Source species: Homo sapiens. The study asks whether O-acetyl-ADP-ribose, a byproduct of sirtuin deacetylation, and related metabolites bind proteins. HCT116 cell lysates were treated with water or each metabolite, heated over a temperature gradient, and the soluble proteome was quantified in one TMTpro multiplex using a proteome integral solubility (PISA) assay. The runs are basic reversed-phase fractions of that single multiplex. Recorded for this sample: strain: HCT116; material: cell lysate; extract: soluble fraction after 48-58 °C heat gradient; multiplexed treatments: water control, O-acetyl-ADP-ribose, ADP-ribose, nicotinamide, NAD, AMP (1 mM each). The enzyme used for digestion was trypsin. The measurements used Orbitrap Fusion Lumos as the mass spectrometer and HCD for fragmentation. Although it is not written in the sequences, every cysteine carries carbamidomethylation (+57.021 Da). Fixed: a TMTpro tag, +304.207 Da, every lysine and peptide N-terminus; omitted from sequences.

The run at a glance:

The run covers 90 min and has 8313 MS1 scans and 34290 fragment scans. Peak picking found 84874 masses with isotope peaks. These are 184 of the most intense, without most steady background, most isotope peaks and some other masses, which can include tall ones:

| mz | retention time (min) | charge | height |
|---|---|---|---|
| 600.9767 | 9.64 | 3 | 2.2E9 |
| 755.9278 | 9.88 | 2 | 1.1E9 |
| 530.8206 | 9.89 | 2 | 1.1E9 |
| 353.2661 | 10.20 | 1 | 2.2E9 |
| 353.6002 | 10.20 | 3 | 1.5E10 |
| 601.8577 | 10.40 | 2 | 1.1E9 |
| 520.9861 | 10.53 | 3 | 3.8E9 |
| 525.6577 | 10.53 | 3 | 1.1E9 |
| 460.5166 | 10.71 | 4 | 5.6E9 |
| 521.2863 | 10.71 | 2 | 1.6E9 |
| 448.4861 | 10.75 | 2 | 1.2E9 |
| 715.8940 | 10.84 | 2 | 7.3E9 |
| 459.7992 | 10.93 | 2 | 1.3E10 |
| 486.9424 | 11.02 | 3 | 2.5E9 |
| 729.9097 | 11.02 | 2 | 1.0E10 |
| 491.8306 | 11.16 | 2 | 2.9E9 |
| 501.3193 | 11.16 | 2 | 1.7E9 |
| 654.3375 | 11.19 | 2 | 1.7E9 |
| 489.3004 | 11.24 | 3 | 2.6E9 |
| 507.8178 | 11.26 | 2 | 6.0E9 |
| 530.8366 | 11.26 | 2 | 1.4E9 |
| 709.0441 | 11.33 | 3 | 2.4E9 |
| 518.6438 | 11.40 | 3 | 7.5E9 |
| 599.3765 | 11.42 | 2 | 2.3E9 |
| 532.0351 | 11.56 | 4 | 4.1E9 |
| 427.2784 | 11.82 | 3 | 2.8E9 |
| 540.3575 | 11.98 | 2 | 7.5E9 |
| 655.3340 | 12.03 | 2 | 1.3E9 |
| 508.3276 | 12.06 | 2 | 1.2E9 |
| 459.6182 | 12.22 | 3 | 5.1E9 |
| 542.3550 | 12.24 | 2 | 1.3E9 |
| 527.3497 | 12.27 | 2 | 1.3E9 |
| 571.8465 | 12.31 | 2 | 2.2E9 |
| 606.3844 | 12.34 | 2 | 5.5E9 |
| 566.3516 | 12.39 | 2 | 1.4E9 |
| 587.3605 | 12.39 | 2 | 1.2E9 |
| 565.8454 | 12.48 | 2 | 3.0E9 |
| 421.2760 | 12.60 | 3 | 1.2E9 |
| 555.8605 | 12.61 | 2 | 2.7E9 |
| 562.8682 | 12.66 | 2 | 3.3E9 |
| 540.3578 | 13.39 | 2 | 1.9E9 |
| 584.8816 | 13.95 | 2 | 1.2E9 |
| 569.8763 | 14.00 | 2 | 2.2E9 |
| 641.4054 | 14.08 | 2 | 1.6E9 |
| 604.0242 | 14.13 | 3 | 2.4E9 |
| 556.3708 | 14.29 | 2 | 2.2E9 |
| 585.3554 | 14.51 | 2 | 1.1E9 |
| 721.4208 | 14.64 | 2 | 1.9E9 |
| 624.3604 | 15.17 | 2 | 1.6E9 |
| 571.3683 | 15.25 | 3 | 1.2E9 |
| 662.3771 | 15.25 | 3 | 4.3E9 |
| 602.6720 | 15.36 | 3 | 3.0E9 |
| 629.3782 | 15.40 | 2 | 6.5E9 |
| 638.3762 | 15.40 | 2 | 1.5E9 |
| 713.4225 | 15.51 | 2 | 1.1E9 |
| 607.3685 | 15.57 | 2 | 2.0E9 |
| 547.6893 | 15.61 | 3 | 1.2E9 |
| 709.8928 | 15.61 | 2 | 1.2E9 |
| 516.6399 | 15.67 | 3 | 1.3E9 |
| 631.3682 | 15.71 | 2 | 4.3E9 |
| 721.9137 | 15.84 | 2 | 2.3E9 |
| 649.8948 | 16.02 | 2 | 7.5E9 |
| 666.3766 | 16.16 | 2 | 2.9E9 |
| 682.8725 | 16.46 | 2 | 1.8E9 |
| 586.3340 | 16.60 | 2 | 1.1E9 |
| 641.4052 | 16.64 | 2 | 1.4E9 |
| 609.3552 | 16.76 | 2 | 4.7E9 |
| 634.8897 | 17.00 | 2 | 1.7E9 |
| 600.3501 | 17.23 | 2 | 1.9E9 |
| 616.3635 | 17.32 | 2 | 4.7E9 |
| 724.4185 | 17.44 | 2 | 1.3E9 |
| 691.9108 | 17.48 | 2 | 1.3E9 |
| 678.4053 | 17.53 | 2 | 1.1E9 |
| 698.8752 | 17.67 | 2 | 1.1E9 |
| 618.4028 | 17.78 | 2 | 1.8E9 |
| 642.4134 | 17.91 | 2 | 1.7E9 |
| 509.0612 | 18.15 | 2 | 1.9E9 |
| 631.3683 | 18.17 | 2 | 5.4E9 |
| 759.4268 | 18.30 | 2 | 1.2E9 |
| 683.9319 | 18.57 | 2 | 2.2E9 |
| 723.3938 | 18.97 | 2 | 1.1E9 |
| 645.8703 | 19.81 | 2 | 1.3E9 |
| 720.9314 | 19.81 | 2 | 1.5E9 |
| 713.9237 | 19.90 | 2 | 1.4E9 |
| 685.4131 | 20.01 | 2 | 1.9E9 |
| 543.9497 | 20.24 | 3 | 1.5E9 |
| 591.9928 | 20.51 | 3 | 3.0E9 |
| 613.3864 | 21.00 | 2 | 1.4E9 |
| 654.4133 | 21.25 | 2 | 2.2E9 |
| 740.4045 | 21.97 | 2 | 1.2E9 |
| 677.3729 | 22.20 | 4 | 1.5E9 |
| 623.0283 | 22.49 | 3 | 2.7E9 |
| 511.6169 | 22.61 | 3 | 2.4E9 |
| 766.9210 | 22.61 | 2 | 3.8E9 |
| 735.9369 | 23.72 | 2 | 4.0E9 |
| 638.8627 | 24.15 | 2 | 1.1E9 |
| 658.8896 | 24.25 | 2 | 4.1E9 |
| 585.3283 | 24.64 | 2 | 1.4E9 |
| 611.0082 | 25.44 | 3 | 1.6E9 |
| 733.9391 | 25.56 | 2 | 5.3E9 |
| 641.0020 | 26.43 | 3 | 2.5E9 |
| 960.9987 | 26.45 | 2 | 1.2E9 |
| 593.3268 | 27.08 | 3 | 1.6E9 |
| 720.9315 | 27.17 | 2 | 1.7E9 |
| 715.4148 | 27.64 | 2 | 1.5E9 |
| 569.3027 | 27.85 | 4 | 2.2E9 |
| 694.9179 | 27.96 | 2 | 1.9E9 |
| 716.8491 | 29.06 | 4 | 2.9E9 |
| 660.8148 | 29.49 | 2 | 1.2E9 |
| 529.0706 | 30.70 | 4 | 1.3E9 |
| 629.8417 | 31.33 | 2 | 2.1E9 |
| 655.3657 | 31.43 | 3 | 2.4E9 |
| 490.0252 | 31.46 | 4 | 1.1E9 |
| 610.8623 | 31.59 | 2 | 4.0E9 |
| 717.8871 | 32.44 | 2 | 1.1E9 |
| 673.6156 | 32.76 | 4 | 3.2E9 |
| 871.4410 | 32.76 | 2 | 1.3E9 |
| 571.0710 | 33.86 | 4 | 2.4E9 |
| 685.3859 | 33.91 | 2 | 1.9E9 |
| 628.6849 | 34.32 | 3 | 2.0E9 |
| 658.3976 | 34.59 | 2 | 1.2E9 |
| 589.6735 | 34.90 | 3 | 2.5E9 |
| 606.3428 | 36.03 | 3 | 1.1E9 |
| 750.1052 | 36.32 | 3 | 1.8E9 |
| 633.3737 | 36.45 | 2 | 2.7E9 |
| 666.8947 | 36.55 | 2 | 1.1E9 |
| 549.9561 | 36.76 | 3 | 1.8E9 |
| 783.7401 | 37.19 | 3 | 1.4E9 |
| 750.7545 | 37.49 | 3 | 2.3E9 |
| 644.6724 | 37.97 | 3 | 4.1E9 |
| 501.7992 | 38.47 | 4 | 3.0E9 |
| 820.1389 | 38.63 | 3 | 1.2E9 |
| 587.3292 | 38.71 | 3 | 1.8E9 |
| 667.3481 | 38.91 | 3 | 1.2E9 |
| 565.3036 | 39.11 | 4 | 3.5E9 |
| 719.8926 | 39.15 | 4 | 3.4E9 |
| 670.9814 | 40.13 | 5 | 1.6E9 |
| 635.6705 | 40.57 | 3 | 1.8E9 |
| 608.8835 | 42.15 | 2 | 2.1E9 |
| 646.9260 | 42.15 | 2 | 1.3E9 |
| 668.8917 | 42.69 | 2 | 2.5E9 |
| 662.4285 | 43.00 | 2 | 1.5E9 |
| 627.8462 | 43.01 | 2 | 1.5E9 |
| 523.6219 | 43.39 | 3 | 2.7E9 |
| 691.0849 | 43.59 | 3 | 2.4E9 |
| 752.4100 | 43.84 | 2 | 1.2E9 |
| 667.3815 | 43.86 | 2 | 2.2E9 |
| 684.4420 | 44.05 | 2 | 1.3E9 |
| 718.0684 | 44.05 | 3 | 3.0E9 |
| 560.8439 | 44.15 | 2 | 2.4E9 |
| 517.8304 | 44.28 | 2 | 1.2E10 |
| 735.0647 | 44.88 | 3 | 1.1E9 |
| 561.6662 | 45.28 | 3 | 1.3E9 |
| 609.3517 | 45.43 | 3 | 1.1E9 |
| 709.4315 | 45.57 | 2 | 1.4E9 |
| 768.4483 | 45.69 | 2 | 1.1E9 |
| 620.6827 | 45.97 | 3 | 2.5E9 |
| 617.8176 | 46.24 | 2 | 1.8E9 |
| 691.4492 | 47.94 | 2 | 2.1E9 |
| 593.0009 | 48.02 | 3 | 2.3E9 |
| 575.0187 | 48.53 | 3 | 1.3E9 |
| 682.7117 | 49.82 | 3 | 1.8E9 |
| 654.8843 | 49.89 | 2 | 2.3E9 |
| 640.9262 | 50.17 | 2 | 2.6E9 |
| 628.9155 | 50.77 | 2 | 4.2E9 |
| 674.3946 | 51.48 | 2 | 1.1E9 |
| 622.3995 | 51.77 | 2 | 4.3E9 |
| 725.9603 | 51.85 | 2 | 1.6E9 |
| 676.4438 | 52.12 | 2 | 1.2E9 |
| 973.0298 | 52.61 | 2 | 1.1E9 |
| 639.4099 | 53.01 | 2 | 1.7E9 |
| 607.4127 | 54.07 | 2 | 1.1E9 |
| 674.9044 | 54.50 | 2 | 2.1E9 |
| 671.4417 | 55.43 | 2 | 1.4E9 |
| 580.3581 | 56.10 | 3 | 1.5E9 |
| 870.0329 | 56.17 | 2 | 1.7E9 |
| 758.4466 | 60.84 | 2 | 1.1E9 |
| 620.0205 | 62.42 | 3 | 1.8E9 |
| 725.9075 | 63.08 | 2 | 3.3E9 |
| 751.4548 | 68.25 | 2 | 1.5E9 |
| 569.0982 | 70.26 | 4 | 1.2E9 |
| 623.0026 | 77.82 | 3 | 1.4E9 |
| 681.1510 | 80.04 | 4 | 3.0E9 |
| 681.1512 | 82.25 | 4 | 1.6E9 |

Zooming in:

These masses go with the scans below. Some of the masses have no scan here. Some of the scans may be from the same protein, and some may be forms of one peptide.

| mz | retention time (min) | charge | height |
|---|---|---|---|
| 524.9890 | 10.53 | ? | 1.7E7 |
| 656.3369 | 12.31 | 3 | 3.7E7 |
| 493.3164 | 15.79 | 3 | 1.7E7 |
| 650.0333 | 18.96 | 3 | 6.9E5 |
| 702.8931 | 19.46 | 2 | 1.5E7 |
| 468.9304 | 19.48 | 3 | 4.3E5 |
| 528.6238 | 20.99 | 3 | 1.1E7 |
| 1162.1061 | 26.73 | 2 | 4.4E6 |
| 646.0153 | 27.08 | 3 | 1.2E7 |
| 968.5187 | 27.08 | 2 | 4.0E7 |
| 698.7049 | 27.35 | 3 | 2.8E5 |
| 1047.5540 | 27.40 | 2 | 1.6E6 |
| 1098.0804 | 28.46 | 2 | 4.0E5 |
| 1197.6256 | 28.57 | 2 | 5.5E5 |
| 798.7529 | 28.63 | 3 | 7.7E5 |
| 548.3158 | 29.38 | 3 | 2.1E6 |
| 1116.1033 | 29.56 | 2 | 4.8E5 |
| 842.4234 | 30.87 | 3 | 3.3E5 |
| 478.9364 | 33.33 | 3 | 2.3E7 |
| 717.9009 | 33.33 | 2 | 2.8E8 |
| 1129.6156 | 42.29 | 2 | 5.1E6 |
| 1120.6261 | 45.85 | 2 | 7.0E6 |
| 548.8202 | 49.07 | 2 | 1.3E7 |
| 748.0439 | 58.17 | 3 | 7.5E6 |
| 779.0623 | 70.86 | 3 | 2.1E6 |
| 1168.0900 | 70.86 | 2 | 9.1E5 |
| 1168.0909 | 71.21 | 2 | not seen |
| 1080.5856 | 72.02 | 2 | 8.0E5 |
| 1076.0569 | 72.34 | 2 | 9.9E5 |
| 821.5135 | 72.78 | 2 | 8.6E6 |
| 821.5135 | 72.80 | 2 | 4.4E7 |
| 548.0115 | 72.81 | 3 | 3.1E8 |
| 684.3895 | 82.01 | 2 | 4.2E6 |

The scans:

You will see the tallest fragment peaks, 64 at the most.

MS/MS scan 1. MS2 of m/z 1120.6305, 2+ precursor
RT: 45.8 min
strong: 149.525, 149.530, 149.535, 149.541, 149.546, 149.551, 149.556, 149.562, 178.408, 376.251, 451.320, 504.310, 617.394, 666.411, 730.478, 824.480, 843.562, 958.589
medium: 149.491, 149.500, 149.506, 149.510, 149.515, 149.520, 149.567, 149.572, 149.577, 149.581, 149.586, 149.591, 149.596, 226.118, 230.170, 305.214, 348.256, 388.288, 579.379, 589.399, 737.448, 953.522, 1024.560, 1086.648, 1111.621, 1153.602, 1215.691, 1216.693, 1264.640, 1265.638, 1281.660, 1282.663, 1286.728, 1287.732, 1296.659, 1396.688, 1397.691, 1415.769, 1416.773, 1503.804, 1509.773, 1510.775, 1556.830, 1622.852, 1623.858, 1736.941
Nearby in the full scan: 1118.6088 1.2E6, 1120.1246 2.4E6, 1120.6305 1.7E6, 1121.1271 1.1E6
Labelled peaks: y1 at 451.320, y2 at 579.379, y3 at 666.411, y4 at 737.448, y5 at 824.480, y6 at 953.522, y7 at 1024.560, y8 at 1153.602, y9 at 1281.660, y10 at 1396.688, y11 at 1509.773, y12 at 1622.852, b1 at 376.251, b2 at 504.310, b3 at 617.394, b4 at 730.478, b5 at 843.562, b6 at 958.589, b7 at 1086.648, b8 at 1215.691, b9 at 1286.728, b10 at 1415.769, y9-NH3 at 1264.640, a1 at 348.256, a3 at 589.399, parent-NH3++ at 1111.621, tag ion at 305.214, b8 isotope at 1216.693, y9-NH3 isotope at 1265.638, y9 isotope at 1282.663, b9 isotope at 1287.732, y10 isotope at 1397.691, b10 isotope at 1416.773, y11 isotope at 1510.775, y12 isotope at 1623.858
Best hit: AQLLLDQEAESASQK picked at isotope +1
Confidence: 0.99
Could also be: none in contention

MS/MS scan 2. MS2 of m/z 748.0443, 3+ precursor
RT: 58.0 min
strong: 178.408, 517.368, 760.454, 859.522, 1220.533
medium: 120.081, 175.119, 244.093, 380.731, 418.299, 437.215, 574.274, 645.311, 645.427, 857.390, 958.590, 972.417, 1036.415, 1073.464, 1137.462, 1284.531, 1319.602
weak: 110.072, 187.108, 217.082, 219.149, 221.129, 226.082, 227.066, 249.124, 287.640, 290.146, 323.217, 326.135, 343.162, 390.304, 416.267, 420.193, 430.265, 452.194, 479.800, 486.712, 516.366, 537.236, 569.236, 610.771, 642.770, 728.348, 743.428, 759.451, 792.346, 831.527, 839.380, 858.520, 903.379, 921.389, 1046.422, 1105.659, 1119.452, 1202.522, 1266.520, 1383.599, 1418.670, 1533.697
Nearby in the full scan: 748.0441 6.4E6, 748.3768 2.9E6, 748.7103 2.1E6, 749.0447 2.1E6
Labelled peaks: y1 at 175.119, y2 at 290.146, y3 at 437.215, y4 at 574.274, y4++ at 287.640, y5 at 645.311, y6 at 792.346, y7 at 921.389, y8 at 1036.415, y9 at 1137.462, y9++ at 569.236, y10 at 1284.531, y10++ at 642.770, y11 at 1383.599, b1 at 418.299, b2 at 517.368, b3 at 645.427, b4 at 760.454, b5 at 859.522, b6 at 958.590, b7 at 1105.659, y3-NH3 at 420.193, y6-CH4SO at 728.348, y7-CH4SO at 857.390, y7-H2O at 903.379, y7-H2O++ at 452.194, y8-CH4SO at 972.417, y9-CH4SO at 1073.464, y9-H2O at 1119.452, y9-CH4SO++ at 537.236, y10-CH4SO at 1220.533, y10-H2O at 1266.520, y10-CH4SO++ at 610.771, y11-CH4SO at 1319.602, y12-CH4SO at 1418.670, y13-CH4SO at 1533.697, b4-NH3 at 743.428, a1 at 390.304, a5 at 831.527, internal-TD at 217.082, internal-FT-CO at 221.129, internal-QD at 244.093, internal-FT at 249.124, internal-VQD at 343.162, imm. H at 110.072, imm. F at 120.081
Best hit: LVQDVVFTDEM(+15.99)AHFDR
Confidence: 0.99
Could also be: none in contention

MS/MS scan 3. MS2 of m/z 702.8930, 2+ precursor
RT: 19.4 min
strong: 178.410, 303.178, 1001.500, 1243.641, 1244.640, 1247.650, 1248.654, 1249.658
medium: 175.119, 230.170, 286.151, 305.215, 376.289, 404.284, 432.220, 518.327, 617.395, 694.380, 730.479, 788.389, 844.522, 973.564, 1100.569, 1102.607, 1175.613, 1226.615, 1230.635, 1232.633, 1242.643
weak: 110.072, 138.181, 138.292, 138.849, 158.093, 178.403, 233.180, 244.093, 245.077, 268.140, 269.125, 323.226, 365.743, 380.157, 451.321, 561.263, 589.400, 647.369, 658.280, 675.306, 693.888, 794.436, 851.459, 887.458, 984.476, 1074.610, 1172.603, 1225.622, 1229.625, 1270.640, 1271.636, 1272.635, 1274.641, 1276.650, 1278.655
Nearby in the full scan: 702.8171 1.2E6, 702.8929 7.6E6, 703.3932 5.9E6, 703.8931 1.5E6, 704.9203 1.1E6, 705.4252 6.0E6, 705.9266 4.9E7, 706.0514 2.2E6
Labelled peaks: y1 at 175.119, y2 at 303.178, y3 at 432.220, y4 at 561.263, y5 at 675.306, y6 at 788.389, y7 at 887.458, y8 at 1001.500, b1 at 404.284, b2 at 518.327, b3 at 617.395, b4 at 730.479, b5 at 844.522, b6 at 973.564, b7 at 1102.607, y1-NH3 at 158.093, y2-NH3 at 286.151, y5-NH3 at 658.280, y8-NH3 at 984.476, a1 at 376.289, a3 at 589.400, a7 at 1074.610, parent-H2O++ at 693.888, parent-NH3++ at 694.380, tag ion at 305.215
Best hit: VNVLNEEQR
Confidence: 0.99
Could also be: none in contention

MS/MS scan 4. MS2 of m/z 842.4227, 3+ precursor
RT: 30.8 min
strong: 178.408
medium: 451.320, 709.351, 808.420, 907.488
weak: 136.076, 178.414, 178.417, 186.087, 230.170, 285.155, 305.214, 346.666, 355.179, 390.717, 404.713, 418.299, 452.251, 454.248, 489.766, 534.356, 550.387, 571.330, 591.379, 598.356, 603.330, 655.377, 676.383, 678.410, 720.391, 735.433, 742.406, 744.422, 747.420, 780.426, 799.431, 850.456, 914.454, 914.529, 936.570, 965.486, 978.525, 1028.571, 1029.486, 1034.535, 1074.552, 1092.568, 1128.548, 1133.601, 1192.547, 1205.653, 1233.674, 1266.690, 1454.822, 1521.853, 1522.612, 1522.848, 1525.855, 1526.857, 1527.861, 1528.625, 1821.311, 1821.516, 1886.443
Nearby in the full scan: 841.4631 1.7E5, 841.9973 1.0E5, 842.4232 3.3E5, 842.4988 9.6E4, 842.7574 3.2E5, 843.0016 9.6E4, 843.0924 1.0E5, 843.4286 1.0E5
Labelled peaks: y1 at 451.320, y2 at 598.356, y3 at 655.377, y4 at 742.406, y5 at 799.431, y6 at 914.454, y7 at 1029.486, y8 at 1192.547, b1 at 452.251, b3 at 709.351, b4 at 808.420, b5 at 907.488, b6 at 978.525, b7 at 1092.568, b8 at 1205.653, y2-CH4SO at 534.356, y3-CH4SO at 591.379, y4-CH4SO at 678.410, y5-CH4SO at 735.433, y6-CH4SO at 850.456, y7-CH4SO at 965.486, y8-CH4SO at 1128.548, b4-CH4SO at 744.422, b6-CH4SO at 914.529, b7-CH4SO at 1028.571, b7-H2O at 1074.552, a4 at 780.426, internal-VAN at 285.155, imm. Y at 136.076, tag ion at 305.214
Best hit: M(+15.99)QEVVANLQYDDGSGM(+15.99)K
Confidence: 0.99
Could also be: none in contention

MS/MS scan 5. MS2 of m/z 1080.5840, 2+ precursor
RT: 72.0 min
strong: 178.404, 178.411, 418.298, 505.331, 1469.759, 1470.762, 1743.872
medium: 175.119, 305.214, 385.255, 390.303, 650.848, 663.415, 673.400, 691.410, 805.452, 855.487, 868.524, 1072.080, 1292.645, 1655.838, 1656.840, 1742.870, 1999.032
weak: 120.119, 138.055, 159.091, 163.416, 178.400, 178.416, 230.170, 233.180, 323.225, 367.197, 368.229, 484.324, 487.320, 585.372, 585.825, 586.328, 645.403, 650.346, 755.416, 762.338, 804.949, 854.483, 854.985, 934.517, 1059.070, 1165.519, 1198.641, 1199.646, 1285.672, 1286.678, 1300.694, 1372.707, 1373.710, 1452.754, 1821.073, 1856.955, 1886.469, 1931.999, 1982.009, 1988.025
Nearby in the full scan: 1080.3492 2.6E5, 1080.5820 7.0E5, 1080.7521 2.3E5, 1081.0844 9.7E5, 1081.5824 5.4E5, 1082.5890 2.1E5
Labelled peaks: y1 at 175.119, y3 at 385.255, y4 at 484.324, y5 at 585.372, y8 at 868.524, y12 at 1198.641, y13 at 1285.672, y14 at 1372.707, y15 at 1469.759, y16 at 1655.838, y17 at 1742.870, b1 at 418.298, b2 at 505.331, b3 at 691.410, b10 at 1292.645, y3-NH3 at 368.229, b2-H2O at 487.320, b3-H2O at 673.400, a1 at 390.303, a3 at 663.415, parent-NH3++ at 1072.080, imm. W at 159.091, tag ion at 305.214, y14 isotope at 1373.710, y15 isotope at 1470.762
Best hit: ISWPSSGGSEPSVTVPLR
Confidence: 0.99
Could also be: none in contention

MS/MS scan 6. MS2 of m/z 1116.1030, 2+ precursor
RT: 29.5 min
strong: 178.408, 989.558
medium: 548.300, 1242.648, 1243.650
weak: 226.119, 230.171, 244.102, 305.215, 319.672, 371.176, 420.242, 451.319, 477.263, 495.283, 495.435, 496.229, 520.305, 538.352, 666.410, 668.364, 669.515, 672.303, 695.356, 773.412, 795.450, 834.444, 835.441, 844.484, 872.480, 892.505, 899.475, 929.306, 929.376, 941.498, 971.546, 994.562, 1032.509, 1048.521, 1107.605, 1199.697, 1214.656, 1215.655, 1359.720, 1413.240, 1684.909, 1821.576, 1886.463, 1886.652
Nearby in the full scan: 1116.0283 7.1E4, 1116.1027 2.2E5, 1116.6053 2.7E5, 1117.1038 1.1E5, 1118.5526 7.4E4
Labelled peaks: y1 at 451.319, y2 at 538.352, y3 at 666.410, y4 at 795.450, y5 at 892.505, y6 at 989.558, y8 at 1199.697, y9 at 1359.720, b1 at 420.242, b2 at 477.263, b3 at 548.300, b5 at 773.412, b6 at 872.480, b7 at 1032.509, b9 at 1242.648, y6-H2O at 971.546, a3 at 520.305, a6 at 844.484, a9 at 1214.656, internal-PQ at 226.119, internal-CPI at 371.176, internal-PQVCPI at 695.356, tag ion at 305.215, b9 isotope at 1243.650
Best hit: DGAPQVCPIPPEQSK
Confidence: 0.99
Could also be: none in contention

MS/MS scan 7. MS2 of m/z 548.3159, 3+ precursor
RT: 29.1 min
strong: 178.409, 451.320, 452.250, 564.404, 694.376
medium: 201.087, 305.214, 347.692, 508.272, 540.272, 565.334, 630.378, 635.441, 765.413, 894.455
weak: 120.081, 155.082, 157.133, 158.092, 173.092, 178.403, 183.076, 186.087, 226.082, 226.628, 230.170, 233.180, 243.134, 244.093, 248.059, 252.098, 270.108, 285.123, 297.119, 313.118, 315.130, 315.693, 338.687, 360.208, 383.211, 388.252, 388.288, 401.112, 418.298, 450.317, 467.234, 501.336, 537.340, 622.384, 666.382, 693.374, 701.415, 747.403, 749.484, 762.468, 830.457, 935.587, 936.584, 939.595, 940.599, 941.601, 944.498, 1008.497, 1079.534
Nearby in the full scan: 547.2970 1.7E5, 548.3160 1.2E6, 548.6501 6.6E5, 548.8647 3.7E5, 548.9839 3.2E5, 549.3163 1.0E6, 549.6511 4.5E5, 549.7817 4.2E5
Labelled peaks: y1 at 451.320, y2 at 564.404, y3 at 635.441, y4 at 749.484, y7+++ at 360.208, b1 at 452.250, b2 at 565.334, b3 at 694.376, b4 at 765.413, b5 at 894.455, b6 at 1008.497, b7 at 1079.534, b2-CH4SO at 501.336, b3-CH4SO at 630.378, b4-CH4SO at 701.415, b4-H2O at 747.403, b5-CH4SO at 830.457, b6-CH4SO at 944.498, a2 at 537.340, a3 at 666.382, internal-NA-CO at 158.092, internal-EA-CO at 173.092, internal-EA-H2O at 183.076, internal-NA at 186.087, internal-EA at 201.087, internal-EN-H2O at 226.082, internal-LE at 243.134, internal-EN at 244.093, internal-AEN-H2O at 297.119, internal-AEN at 315.130, tag ion at 305.214
Best hit: M(+15.99)LEAENALK
Confidence: 0.99
Could also be: none in contention

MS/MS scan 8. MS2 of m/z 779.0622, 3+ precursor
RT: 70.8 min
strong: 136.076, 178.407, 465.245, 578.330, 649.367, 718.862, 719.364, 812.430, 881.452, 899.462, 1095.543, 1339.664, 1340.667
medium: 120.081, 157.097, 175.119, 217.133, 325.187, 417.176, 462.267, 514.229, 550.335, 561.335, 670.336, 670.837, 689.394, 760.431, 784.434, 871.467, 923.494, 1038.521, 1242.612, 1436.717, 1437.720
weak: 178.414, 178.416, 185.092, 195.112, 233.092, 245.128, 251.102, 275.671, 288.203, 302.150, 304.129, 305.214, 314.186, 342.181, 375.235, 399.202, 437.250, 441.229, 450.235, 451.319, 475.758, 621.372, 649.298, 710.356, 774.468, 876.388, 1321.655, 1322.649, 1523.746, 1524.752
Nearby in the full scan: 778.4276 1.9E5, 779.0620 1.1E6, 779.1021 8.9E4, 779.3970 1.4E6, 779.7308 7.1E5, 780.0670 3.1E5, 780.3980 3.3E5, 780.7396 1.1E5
Labelled peaks: y1 at 175.119, y2 at 288.203, y3 at 375.235, y4 at 462.267, y5 at 561.335, y6 at 689.394, y7 at 760.431, y8 at 923.494, y9 at 1038.521, y10 at 1095.543, y11 at 1242.612, y12 at 1339.664, y12++ at 670.336, y13 at 1436.717, y13++ at 718.862, y14 at 1523.746, b1 at 465.245, b2 at 578.330, b3 at 649.367, b4 at 812.430, b5 at 899.462, y12-H2O at 1321.655, y12-NH3 at 1322.649, b5-H2O at 881.452, a1 at 437.250, a2 at 550.335, a3 at 621.372, a4 at 784.434, a5 at 871.467, internal-SP-CO at 157.097, internal-SP at 185.092, internal-PP at 195.112, internal-PF-CO at 217.133, internal-YS-H2O at 233.092, internal-PF at 245.128, internal-YS at 251.102, internal-PFG at 302.150, internal-PPF at 342.181, internal-PPFG at 399.202, internal-PFGD at 417.176, internal-PPFGD at 514.229, imm. F at 120.081, imm. Y at 136.076, tag ion at 305.214, y12++ isotope at 670.837, y13++ isotope at 719.364, y12 isotope at 1340.667, y13 isotope at 1437.720, y14 isotope at 1524.752
Best hit: CIAYSPPFGDYAQVSSLR
Confidence: 0.99
Could also be: none in contention

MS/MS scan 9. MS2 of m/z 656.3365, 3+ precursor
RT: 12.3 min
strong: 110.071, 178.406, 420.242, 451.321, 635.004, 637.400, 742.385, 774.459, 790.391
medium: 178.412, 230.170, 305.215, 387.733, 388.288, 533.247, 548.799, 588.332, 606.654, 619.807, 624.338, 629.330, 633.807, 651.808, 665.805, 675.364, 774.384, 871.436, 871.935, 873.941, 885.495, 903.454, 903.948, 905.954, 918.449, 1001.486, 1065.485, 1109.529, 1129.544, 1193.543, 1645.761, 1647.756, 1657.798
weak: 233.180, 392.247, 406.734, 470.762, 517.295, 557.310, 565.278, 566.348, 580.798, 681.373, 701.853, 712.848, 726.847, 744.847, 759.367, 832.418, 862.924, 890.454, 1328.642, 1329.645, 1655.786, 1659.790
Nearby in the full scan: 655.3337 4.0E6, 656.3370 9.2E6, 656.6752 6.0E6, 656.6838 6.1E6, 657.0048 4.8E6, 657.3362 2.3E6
Labelled peaks: y1 at 451.321, y2 at 637.400, y3 at 774.459, y3++ at 387.733, y10++ at 774.384, b1 at 420.242, b2 at 517.295, b3 at 588.332, b4 at 675.364, b5 at 790.391, b6 at 918.449, b7 at 1065.485, b8 at 1193.543, b9++ at 665.805, y4-NH3 at 885.495, y6-NH3++ at 580.798, y10-CH4SO++ at 742.385, b7-CH4SO at 1001.486, b8-CH4SO at 1129.544, a1 at 392.247, a6 at 890.454, parent-CH4SO+++ at 635.004, imm. H at 110.071, tag ion at 305.215
Best hit: DPASDQM(+15.99)QHWK
Confidence: 0.99
Could also be: none in contention

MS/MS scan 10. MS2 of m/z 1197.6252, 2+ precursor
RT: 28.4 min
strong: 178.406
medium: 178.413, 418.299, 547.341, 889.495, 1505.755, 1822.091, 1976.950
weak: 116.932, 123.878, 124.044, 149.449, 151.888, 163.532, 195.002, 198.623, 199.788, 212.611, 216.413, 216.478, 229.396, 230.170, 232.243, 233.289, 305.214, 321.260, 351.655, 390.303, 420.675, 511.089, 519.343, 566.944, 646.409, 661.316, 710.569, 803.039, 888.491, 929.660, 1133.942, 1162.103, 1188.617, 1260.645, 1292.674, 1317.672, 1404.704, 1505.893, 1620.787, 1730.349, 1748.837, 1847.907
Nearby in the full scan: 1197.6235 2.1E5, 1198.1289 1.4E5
Labelled peaks: y7 at 661.316, y13 at 1260.645, y14 at 1317.672, y15 at 1404.704, y16 at 1505.755, y17 at 1620.787, y18 at 1748.837, y19 at 1847.907, y20 at 1976.950, b1 at 418.299, b2 at 547.341, b3 at 646.409, b5 at 889.495, b10 at 1292.674, a1 at 390.303, a2 at 519.343, parent-H2O++ at 1188.617, tag ion at 305.214
Best hit: IEVQDTSGGTTALRPSASTQA
Confidence: 0.99
Could also be: none in contention

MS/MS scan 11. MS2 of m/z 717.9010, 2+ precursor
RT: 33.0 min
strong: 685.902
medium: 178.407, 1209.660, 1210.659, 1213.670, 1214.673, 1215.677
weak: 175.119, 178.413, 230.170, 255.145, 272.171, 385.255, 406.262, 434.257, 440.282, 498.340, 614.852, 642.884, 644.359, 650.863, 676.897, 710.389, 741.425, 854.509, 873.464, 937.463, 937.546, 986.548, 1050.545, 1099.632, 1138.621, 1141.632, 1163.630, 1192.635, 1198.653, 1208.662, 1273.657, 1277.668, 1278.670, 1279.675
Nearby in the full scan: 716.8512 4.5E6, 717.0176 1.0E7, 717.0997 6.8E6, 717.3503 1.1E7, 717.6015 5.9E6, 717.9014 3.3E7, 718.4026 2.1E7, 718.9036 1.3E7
Labelled peaks: y1 at 175.119, y2 at 272.171, y3 at 385.255, y4 at 498.340, y7 at 741.425, y8 at 854.509, b1 at 434.257, b6 at 937.463, b7 at 1050.545, b8 at 1163.630, y2-NH3 at 255.145, y9-CH4SO at 937.546, b6-CH4SO at 873.464, b7-CH4SO at 986.548, b8-CH4SO at 1099.632, a1 at 406.262, parent-CH4SO++ at 685.902
Best hit: EM(+15.99)LGGEIIPR
Confidence: 0.90
Could also be: none in contention

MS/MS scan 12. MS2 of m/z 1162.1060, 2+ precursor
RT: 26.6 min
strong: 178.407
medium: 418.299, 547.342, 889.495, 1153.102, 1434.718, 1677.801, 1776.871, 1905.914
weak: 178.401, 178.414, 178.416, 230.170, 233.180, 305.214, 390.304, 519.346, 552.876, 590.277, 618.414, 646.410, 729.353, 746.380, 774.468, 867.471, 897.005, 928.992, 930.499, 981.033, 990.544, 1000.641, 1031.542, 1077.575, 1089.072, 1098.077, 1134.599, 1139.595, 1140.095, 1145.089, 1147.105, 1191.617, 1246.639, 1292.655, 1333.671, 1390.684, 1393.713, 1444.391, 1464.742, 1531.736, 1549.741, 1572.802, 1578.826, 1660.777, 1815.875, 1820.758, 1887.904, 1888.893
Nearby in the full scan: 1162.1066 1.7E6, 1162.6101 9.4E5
Against scan 10, this peptide measures about 71.04 Da lighter. Recurring here: that scan's b1, b2, b3, b5 and b10. Moved by the same mass: that scan's y7 to 590.277 (y6 here), y14 to 1246.639 (y13 here), y15 to 1333.671 (y14 here), y16 to 1434.718 (y15 here), y17 to 1549.741 (y16 here).
Labelled peaks: y6 at 590.277, y7 at 746.380, y9 at 930.499, y10 at 1031.542, y13 at 1246.639, y14 at 1333.671, y15 at 1434.718, y16 at 1549.741, y17 at 1677.801, y18 at 1776.871, y19 at 1905.914, b1 at 418.299, b2 at 547.342, b3 at 646.410, b4 at 774.468, b5 at 889.495, b6 at 990.544, b7 at 1077.575, b8 at 1134.599, b9 at 1191.617, b10 at 1292.655, b11 at 1393.713, b12 at 1464.742, b14++ at 867.471, b19++ at 1089.072, y7-NH3 at 729.353, y16-H2O at 1531.736, y17-NH3 at 1660.777, y19-H2O at 1887.904, y19-NH3 at 1888.893, a1 at 390.304, a2 at 519.346, a3 at 618.414, parent-H2O++ at 1153.102, tag ion at 305.214
Best hit: IEVQDTSGGTTALRPSASTQ
Confidence: 0.99
Could also be: none in contention

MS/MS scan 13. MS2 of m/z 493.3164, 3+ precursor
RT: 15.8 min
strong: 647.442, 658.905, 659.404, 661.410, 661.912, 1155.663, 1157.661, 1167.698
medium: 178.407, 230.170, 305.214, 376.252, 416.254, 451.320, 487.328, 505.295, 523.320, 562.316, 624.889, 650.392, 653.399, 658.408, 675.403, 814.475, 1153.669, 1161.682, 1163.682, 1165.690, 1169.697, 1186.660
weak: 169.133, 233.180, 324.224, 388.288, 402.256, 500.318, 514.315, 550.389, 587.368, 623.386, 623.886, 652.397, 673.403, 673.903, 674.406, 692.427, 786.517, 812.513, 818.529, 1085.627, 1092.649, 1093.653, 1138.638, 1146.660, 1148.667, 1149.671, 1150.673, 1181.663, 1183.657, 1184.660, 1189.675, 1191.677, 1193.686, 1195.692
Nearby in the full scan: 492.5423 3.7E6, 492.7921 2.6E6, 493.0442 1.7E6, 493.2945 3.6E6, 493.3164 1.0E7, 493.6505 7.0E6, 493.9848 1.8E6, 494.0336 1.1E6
Labelled peaks: y1 at 451.320, y2 at 550.389, y3 at 647.442, y3++ at 324.224, y6++ at 487.328, b1 at 376.252, b2 at 505.295, b3 at 562.316, b4 at 675.403, b5++ at 416.254, b7++ at 514.315, y4-NH3 at 786.517, b5-NH3 at 814.475, tag ion at 305.214
Best hit: AEGLRPVK
Confidence: 0.99
Could also be: none in contention

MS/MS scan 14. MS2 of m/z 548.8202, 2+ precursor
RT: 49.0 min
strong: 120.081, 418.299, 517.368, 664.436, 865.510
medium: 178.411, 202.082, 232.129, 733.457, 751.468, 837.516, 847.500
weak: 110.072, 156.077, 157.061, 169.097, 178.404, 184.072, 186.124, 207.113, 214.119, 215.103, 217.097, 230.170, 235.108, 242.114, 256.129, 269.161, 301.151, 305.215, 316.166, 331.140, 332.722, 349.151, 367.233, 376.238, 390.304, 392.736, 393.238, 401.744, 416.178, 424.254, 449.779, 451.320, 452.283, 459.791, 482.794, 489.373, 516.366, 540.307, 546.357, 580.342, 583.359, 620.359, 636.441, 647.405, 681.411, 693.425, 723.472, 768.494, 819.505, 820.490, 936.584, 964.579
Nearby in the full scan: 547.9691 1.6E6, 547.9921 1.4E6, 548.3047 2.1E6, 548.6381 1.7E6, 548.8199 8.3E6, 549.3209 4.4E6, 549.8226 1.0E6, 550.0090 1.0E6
Labelled peaks: y2 at 232.129, b1 at 418.299, b2 at 517.368, b3 at 664.436, b4 at 751.468, b5 at 865.510, b6 at 964.579, y2-H2O at 214.119, y2-NH3 at 215.103, y4-NH3 at 416.178, b4-H2O at 733.457, b5-H2O at 847.500, a1 at 390.304, a2 at 489.373, a3 at 636.441, a4 at 723.472, a5 at 837.516, a6 at 936.584, parent-NH3++ at 540.307, internal-SN-H2O at 184.072, internal-SN at 202.082, internal-FS-CO at 207.113, internal-FS-H2O at 217.097, internal-FS at 235.108, internal-SNV at 301.151, internal-FSN-H2O at 331.140, internal-FSN at 349.151, imm. F at 120.081, tag ion at 305.215
Best hit: LVFSNVN
Confidence: 0.99
Could also be: none in contention

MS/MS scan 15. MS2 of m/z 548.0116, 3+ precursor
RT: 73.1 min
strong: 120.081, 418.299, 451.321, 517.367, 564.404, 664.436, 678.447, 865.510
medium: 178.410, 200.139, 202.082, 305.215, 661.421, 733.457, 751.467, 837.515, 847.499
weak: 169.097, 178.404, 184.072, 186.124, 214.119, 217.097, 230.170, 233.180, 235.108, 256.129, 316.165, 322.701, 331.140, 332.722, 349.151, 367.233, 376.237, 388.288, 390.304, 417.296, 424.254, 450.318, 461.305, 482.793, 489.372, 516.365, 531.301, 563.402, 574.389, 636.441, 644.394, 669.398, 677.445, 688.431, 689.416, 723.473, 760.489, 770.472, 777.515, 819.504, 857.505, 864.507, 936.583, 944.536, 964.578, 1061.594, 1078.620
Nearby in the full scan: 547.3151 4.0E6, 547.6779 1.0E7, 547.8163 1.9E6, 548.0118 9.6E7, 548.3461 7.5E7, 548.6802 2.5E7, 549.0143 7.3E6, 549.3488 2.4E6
Relative to scan 14, the neutral mass is about 545.39 Da heavier. Recurring here: scan 14's b1, b2, b3, b4, b5 and b6. Moved by the same mass: that scan's y2 to 777.515 (y4 here).
Labelled peaks: y1 at 451.321, y2 at 564.404, y3 at 678.447, y4 at 777.515, b1 at 418.299, b2 at 517.367, b3 at 664.436, b4 at 751.467, b5 at 865.510, b6 at 964.578, b7 at 1078.620, y3-NH3 at 661.421, y4-NH3 at 760.489, b4-H2O at 733.457, b5-H2O at 847.499, b7-NH3 at 1061.594, a1 at 390.304, a2 at 489.372, a3 at 636.441, a4 at 723.473, a5 at 837.515, a6 at 936.583, internal-SN-H2O at 184.072, internal-NV-CO at 186.124, internal-SN at 202.082, internal-NV at 214.119, internal-FS-H2O at 217.097, internal-FS at 235.108, internal-FSN-H2O at 331.140, internal-FSN at 349.151, imm. F at 120.081, tag ion at 305.215
Best hit: LVFSNVNLK
Confidence: 0.99
Could also be: none in contention

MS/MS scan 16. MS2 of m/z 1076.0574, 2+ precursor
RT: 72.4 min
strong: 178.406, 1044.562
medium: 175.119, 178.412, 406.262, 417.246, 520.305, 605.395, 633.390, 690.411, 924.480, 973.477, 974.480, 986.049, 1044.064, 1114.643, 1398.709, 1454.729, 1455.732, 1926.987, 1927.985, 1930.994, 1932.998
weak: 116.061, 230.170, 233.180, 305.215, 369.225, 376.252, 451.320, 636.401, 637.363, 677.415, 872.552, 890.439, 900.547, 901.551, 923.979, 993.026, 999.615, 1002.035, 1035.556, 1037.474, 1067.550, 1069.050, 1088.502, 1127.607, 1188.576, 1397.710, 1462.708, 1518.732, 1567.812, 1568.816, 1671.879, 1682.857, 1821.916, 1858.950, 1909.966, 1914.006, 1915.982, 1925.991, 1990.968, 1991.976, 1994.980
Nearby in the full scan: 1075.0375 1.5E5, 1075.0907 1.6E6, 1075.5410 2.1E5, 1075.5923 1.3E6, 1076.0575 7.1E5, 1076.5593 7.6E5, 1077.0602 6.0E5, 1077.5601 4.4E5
Labelled peaks: y1 at 175.119, y3 at 417.246, y7 at 890.439, y8 at 1037.474, y13 at 1518.732, b1 at 406.262, b2 at 520.305, b3 at 633.390, b4 at 690.411, b6 at 900.547, b7 at 999.615, b8 at 1114.643, y8-CH4SO at 973.477, y9-CH4SO at 1088.502, y12-CH4SO at 1397.710, y13-CH4SO at 1454.729, y14-CH4SO at 1567.812, a3 at 605.395, a6 at 872.552, parent-CH4SO++ at 1044.064, parent-NH3++ at 1067.550, tag ion at 305.215, y8-CH4SO isotope at 974.480, y13-CH4SO isotope at 1455.732, y14-CH4SO isotope at 1568.816
Best hit: TNLGPIVDM(+15.99)CVVDLER
Confidence: 0.99
Could also be: none in contention

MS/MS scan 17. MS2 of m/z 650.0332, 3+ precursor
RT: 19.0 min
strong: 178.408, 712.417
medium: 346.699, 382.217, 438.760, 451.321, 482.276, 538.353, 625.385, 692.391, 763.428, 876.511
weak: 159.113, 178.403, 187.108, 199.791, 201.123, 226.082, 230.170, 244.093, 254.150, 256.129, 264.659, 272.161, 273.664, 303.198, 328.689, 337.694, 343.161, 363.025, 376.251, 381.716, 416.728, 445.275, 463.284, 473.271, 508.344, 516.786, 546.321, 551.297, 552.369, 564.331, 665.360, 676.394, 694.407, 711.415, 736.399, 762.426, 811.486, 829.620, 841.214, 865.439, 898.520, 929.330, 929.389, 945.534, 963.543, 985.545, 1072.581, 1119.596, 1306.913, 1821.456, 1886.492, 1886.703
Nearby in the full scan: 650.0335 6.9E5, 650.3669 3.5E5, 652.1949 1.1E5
Labelled peaks: y1 at 451.321, y2 at 538.353, y3 at 625.385, y4 at 712.417, y5 at 811.486, y6 at 898.520, y7 at 985.545, y8 at 1072.581, b1 at 376.251, b2 at 463.284, b3 at 564.331, b4 at 692.391, b5 at 763.428, b6 at 876.511, b7 at 963.543, y4-H2O at 694.407, b2-H2O at 445.275, b3-H2O at 546.321, b7-H2O at 945.534, b9-H2O at 1119.596, internal-SV-CO at 159.113, internal-SV at 187.108, internal-LS at 201.123, internal-ALS-H2O at 254.150, internal-ALS at 272.161
Best hit: ASTQALSSSVSSSK
Confidence: 0.99
Could also be: none in contention

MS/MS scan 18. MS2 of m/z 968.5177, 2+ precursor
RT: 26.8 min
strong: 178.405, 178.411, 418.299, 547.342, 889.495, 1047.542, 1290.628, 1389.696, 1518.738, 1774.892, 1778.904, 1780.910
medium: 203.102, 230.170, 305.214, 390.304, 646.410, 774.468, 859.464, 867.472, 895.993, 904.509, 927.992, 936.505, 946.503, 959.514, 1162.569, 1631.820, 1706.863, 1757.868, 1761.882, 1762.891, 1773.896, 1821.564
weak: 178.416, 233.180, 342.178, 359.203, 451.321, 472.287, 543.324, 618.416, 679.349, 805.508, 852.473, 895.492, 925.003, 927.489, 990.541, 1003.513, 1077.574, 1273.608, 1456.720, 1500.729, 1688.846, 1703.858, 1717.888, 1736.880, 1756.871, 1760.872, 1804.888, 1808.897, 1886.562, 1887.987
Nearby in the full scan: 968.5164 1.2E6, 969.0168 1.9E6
Relative to scan 12, the neutral mass is about 387.18 Da lighter. Shared peaks include that scan's b1, b2, b3, b4, b5, b6, b7 and b14++. Shifted by that mass: scan 12's y6 to 203.102 (y2 here), y7 to 359.203 (y3 here), y9 to 543.324 (y5 here), y13 to 859.464 (y9 here), y14 to 946.503 (y10 here).
Labelled peaks: y2 at 203.102, y3 at 359.203, y4 at 472.287, y5 at 543.324, y9 at 859.464, y10 at 946.503, y11 at 1047.542, y12 at 1162.569, y13 at 1290.628, y14 at 1389.696, y15 at 1518.738, b1 at 418.299, b2 at 547.342, b3 at 646.410, b4 at 774.468, b5 at 889.495, b6 at 990.541, b7 at 1077.574, b14++ at 867.472, y3-NH3 at 342.178, y13-NH3 at 1273.608, y15-H2O at 1500.729, a1 at 390.304, a3 at 618.416, parent-H2O++ at 959.514, tag ion at 305.214
Best hit: IEVQDTSGGTTALRPS
Confidence: 0.99
Could also be: none in contention

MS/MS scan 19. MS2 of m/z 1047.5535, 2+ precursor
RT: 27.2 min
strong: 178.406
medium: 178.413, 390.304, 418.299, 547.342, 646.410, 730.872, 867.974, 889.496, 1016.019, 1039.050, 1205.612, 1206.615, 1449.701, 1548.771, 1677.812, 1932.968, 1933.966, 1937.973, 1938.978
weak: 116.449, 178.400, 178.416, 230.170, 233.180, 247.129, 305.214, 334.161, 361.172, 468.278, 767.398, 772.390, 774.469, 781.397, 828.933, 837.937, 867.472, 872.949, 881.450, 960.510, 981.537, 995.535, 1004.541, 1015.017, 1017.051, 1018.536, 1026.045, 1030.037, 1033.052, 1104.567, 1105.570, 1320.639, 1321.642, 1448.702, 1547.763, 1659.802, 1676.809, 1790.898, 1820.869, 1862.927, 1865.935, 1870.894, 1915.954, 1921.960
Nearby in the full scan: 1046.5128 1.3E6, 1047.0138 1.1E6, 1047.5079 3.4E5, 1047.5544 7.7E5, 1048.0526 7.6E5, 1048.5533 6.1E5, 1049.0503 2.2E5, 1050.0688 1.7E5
Against scan 18, this peptide measures about 158.07 Da heavier. Recurring here: scan 18's b1, b2, b3, b4, b5 and b14++. Moved by the same mass: scan 18's y2 to 361.172 (y4 here), y10 to 1104.567 (y12 here), y11 to 1205.612 (y13 here), y12 to 1320.639 (y14 here), y13 to 1448.702 (y15 here).
Labelled peaks: y4 at 361.172, y10 at 960.510, y12 at 1104.567, y13 at 1205.612, y14 at 1320.639, y15 at 1448.702, y16 at 1547.763, y17 at 1676.809, b1 at 418.299, b2 at 547.342, b3 at 646.410, b4 at 774.469, b5 at 889.496, b14++ at 867.472, a1 at 390.304, parent-NH3++ at 1039.050, tag ion at 305.214, b14++ isotope at 867.974, y13 isotope at 1206.615, y15 isotope at 1449.701
Best hit: IEVQDTSGGTTALRPSAS
Confidence: 0.90
Could also be: none in contention

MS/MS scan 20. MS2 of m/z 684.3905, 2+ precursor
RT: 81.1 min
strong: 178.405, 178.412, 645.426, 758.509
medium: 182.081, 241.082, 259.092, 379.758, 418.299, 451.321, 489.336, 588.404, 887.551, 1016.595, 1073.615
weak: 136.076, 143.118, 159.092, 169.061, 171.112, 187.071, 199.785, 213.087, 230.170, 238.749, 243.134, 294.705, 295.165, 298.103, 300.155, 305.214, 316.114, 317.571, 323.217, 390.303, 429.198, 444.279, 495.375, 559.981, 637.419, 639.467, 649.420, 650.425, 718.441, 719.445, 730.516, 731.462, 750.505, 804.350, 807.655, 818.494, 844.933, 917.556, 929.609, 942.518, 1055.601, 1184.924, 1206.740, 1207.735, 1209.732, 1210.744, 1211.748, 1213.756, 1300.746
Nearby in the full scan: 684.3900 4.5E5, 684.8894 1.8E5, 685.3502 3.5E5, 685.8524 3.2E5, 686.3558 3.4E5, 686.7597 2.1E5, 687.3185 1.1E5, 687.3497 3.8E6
Labelled peaks: y1 at 182.081, y2 at 295.165, b1 at 418.299, b2 at 489.336, b3 at 588.404, b4 at 645.426, b5 at 758.509, b6 at 887.551, b7 at 1016.595, b8 at 1073.615, b8-H2O at 1055.601, a1 at 390.303, a5 at 730.516, internal-AV-CO at 143.118, internal-EG-H2O at 169.061, internal-AV at 171.112, internal-EG at 187.071, internal-EE-H2O at 241.082, internal-LE at 243.134, internal-EE at 259.092, internal-EEG-H2O at 298.103, internal-GLE at 300.155, internal-EEG at 316.114, internal-GLEE at 429.198, imm. Y at 136.076, tag ion at 305.214
Best hit: IAVGLEEGLY
Confidence: 0.99
Could also be: none in contention

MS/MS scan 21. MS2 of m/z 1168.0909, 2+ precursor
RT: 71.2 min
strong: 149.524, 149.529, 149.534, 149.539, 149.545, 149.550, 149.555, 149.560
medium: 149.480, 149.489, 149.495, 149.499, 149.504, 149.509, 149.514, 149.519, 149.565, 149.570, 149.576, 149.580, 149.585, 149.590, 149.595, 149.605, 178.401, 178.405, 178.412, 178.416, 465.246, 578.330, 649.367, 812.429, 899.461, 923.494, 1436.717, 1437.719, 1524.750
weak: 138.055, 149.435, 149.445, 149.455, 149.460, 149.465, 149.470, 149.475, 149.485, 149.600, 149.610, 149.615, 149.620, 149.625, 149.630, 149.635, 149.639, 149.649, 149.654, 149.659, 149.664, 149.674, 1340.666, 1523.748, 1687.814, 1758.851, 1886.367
The same neutral mass as scan 8, at another charge and at about the same time. The peaks in common include scan 8's b1, b2, b3, b4, b5, y8, y13 and y14.
Labelled peaks: y8 at 923.494, y13 at 1436.717, y14 at 1523.748, b1 at 465.246, b2 at 578.330, b3 at 649.367, b4 at 812.429, b5 at 899.461, y14 isotope at 1524.750
Best hit: CIAYSPPFGDYAQVSSLR
Confidence: 0.90
Could also be: none in contention

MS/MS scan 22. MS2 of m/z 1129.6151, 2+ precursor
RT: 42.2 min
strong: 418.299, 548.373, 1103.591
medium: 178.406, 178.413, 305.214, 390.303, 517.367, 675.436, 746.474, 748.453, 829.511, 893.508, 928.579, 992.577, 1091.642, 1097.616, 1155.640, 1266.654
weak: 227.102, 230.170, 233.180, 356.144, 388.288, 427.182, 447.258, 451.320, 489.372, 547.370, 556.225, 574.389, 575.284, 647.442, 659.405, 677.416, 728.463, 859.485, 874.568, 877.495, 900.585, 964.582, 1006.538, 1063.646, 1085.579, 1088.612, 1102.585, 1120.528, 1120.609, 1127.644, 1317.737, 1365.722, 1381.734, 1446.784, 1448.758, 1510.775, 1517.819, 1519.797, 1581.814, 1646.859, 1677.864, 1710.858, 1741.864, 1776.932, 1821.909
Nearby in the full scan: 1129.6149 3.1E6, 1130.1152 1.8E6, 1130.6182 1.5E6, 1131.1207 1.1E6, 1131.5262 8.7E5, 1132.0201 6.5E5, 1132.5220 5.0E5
Labelled peaks: y1 at 451.320, y2 at 548.373, y3 at 677.416, y4 at 748.453, y5 at 877.495, y6 at 1006.538, y7 at 1103.591, y8 at 1266.654, y9 at 1365.722, y13 at 1741.864, b1 at 418.299, b2 at 517.367, b3 at 574.389, b4 at 675.436, b5 at 746.474, b6 at 893.508, b7 at 992.577, b8 at 1155.640, b10 at 1381.734, b11 at 1510.775, b12 at 1581.814, b13 at 1710.858, y3-H2O at 659.405, y5-H2O at 859.485, y7-H2O at 1085.579, y10-CH4SO at 1448.758, y11-CH4SO at 1519.797, y13-CH4SO at 1677.864, y14-CH4SO at 1776.932, b5-H2O at 728.463, b6-CH4SO at 829.511, b7-CH4SO at 928.579, b8-CH4SO at 1091.642, b10-CH4SO at 1317.737, b11-CH4SO at 1446.784, b12-CH4SO at 1517.819, b13-CH4SO at 1646.859, a1 at 390.303, a2 at 489.372, a4 at 647.442, a7 at 964.582, a8 at 1127.644, parent-CH4SO++ at 1097.616, parent-H2O++ at 1120.609, internal-PE at 227.102, internal-PEE at 356.144, internal-PEEA at 427.182, internal-PEEAE at 556.225, tag ion at 305.214
Best hit: IVGTAM(+15.99)VYPEEAEPK
Confidence: 0.99
Could also be: none in contention

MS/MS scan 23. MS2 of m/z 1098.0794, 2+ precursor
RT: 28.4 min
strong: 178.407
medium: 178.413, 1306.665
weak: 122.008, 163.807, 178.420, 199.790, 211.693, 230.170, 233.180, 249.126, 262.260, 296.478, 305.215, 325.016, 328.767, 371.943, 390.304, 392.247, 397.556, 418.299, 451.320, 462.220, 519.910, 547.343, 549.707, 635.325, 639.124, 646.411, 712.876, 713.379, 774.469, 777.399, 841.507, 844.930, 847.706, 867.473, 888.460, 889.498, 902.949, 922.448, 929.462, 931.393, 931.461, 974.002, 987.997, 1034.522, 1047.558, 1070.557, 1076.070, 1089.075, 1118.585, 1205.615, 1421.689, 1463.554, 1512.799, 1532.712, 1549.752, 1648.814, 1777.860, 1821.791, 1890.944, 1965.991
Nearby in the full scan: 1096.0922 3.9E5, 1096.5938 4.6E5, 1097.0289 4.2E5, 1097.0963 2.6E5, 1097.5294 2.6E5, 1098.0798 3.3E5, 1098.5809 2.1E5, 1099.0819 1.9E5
Against scan 19, this peptide measures about 101.05 Da heavier. Recurring here: that scan's b1, b2, b3, b4, b5 and b14++. Moved by the same mass: that scan's y4 to 462.220 (y5 here), y12 to 1205.615 (y13 here), y13 to 1306.665 (y14 here), y14 to 1421.689 (y15 here), y15 to 1549.752 (y16 here).
Labelled peaks: y5 at 462.220, y12 at 1118.585, y13 at 1205.615, y14 at 1306.665, y15 at 1421.689, y16 at 1549.752, y17 at 1648.814, y18 at 1777.860, b1 at 418.299, b2 at 547.343, b3 at 646.411, b4 at 774.469, b5 at 889.498, b14++ at 867.473, y16-NH3 at 1532.712, a1 at 390.304, parent-H2O++ at 1089.075, tag ion at 305.215
Best hit: IEVQDTSGGTTALRPSAST
Confidence: 0.90
Could also be: none in contention

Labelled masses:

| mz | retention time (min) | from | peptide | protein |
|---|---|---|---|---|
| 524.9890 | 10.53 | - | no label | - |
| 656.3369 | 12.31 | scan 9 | DPASDQM(+15.99)QHWK | CAT |
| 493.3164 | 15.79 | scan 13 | AEGLRPVK | DDB1 |
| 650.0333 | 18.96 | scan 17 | ASTQALSSSVSSSK | DDB1 |
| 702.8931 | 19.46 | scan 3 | VNVLNEEQR | CAT |
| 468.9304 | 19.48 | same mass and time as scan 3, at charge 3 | VNVLNEEQR | CAT |
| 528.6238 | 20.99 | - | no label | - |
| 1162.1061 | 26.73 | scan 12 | IEVQDTSGGTTALRPSASTQ | DDB1 |
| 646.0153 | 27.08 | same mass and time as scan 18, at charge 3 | IEVQDTSGGTTALRPS | DDB1 |
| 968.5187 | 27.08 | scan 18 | IEVQDTSGGTTALRPS | DDB1 |
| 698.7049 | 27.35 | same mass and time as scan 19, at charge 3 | IEVQDTSGGTTALRPSAS | DDB1 |
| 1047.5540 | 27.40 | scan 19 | IEVQDTSGGTTALRPSAS | DDB1 |
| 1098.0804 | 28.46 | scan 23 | IEVQDTSGGTTALRPSAST | DDB1 |
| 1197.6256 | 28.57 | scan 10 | IEVQDTSGGTTALRPSASTQA | DDB1 |
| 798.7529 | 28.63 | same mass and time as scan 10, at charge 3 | IEVQDTSGGTTALRPSASTQA | DDB1 |
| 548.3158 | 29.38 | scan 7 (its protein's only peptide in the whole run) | M(+15.99)LEAENALK | ARHGAP29 (rests on one peptide) |
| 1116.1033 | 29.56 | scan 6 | DGAPQVCPIPPEQSK | CDC42BPB |
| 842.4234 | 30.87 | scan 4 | M(+15.99)QEVVANLQYDDGSGM(+15.99)K | DDB1 |
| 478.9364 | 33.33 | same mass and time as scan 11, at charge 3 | EM(+15.99)LGGEIIPR | DDB1 |
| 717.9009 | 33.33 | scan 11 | EM(+15.99)LGGEIIPR | DDB1 |
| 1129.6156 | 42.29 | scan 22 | IVGTAM(+15.99)VYPEEAEPK | DDB1 |
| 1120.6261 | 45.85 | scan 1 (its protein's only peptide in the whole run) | AQLLLDQEAESASQK picked at isotope +1 | ARHGAP29 (rests on one peptide) |
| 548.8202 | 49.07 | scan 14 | LVFSNVN | DDB1 |
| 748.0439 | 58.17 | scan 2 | LVQDVVFTDEM(+15.99)AHFDR | CAT |
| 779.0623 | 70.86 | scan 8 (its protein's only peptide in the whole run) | CIAYSPPFGDYAQVSSLR | RAVER2 (rests on one peptide) |
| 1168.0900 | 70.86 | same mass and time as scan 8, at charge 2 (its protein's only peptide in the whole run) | CIAYSPPFGDYAQVSSLR | RAVER2 (rests on one peptide) |
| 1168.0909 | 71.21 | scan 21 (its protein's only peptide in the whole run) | CIAYSPPFGDYAQVSSLR | RAVER2 (rests on one peptide) |
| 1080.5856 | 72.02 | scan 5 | ISWPSSGGSEPSVTVPLR | CDC42BPB |
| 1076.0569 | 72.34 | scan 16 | TNLGPIVDM(+15.99)CVVDLER | DDB1 |
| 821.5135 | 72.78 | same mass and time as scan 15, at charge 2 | LVFSNVNLK | DDB1 |
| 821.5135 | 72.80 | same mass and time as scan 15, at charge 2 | LVFSNVNLK | DDB1 |
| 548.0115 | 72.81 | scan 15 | LVFSNVNLK | DDB1 |
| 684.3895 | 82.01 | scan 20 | IAVGLEEGLY | CDC42BPB |

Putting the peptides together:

- Scans 1 and 7: 2 peptides of Rho GTPase-activating protein 29 (ARHGAP29, Q52LW3). These scans cover residues 318-326 and 971-985 of its 1261 residues.
- Scans 2, 3 and 9: 3 peptides of Catalase (CAT, P04040). These scans cover residues 6-16, 51-66 and 448-456 of its 527 residues.
- Scans 4, 10, 11, 12, 13, 14, 15, 16, 17, 18, 19, 22 and 23: 13 peptides of DNA damage-binding protein 1 (DDB1, Q16531). These scans cover residues 46-53, 354-369, 580-589, 666-674, 740-769, 830-844 and 1105-1121 of its 1140 residues.
- Scans 5, 6 and 20: 3 peptides of Serine/threonine-protein kinase MRCK beta (CDC42BPB, Q9Y5S2). These scans cover residues 1069-1083, 1254-1263 and 1639-1656 of its 1711 residues.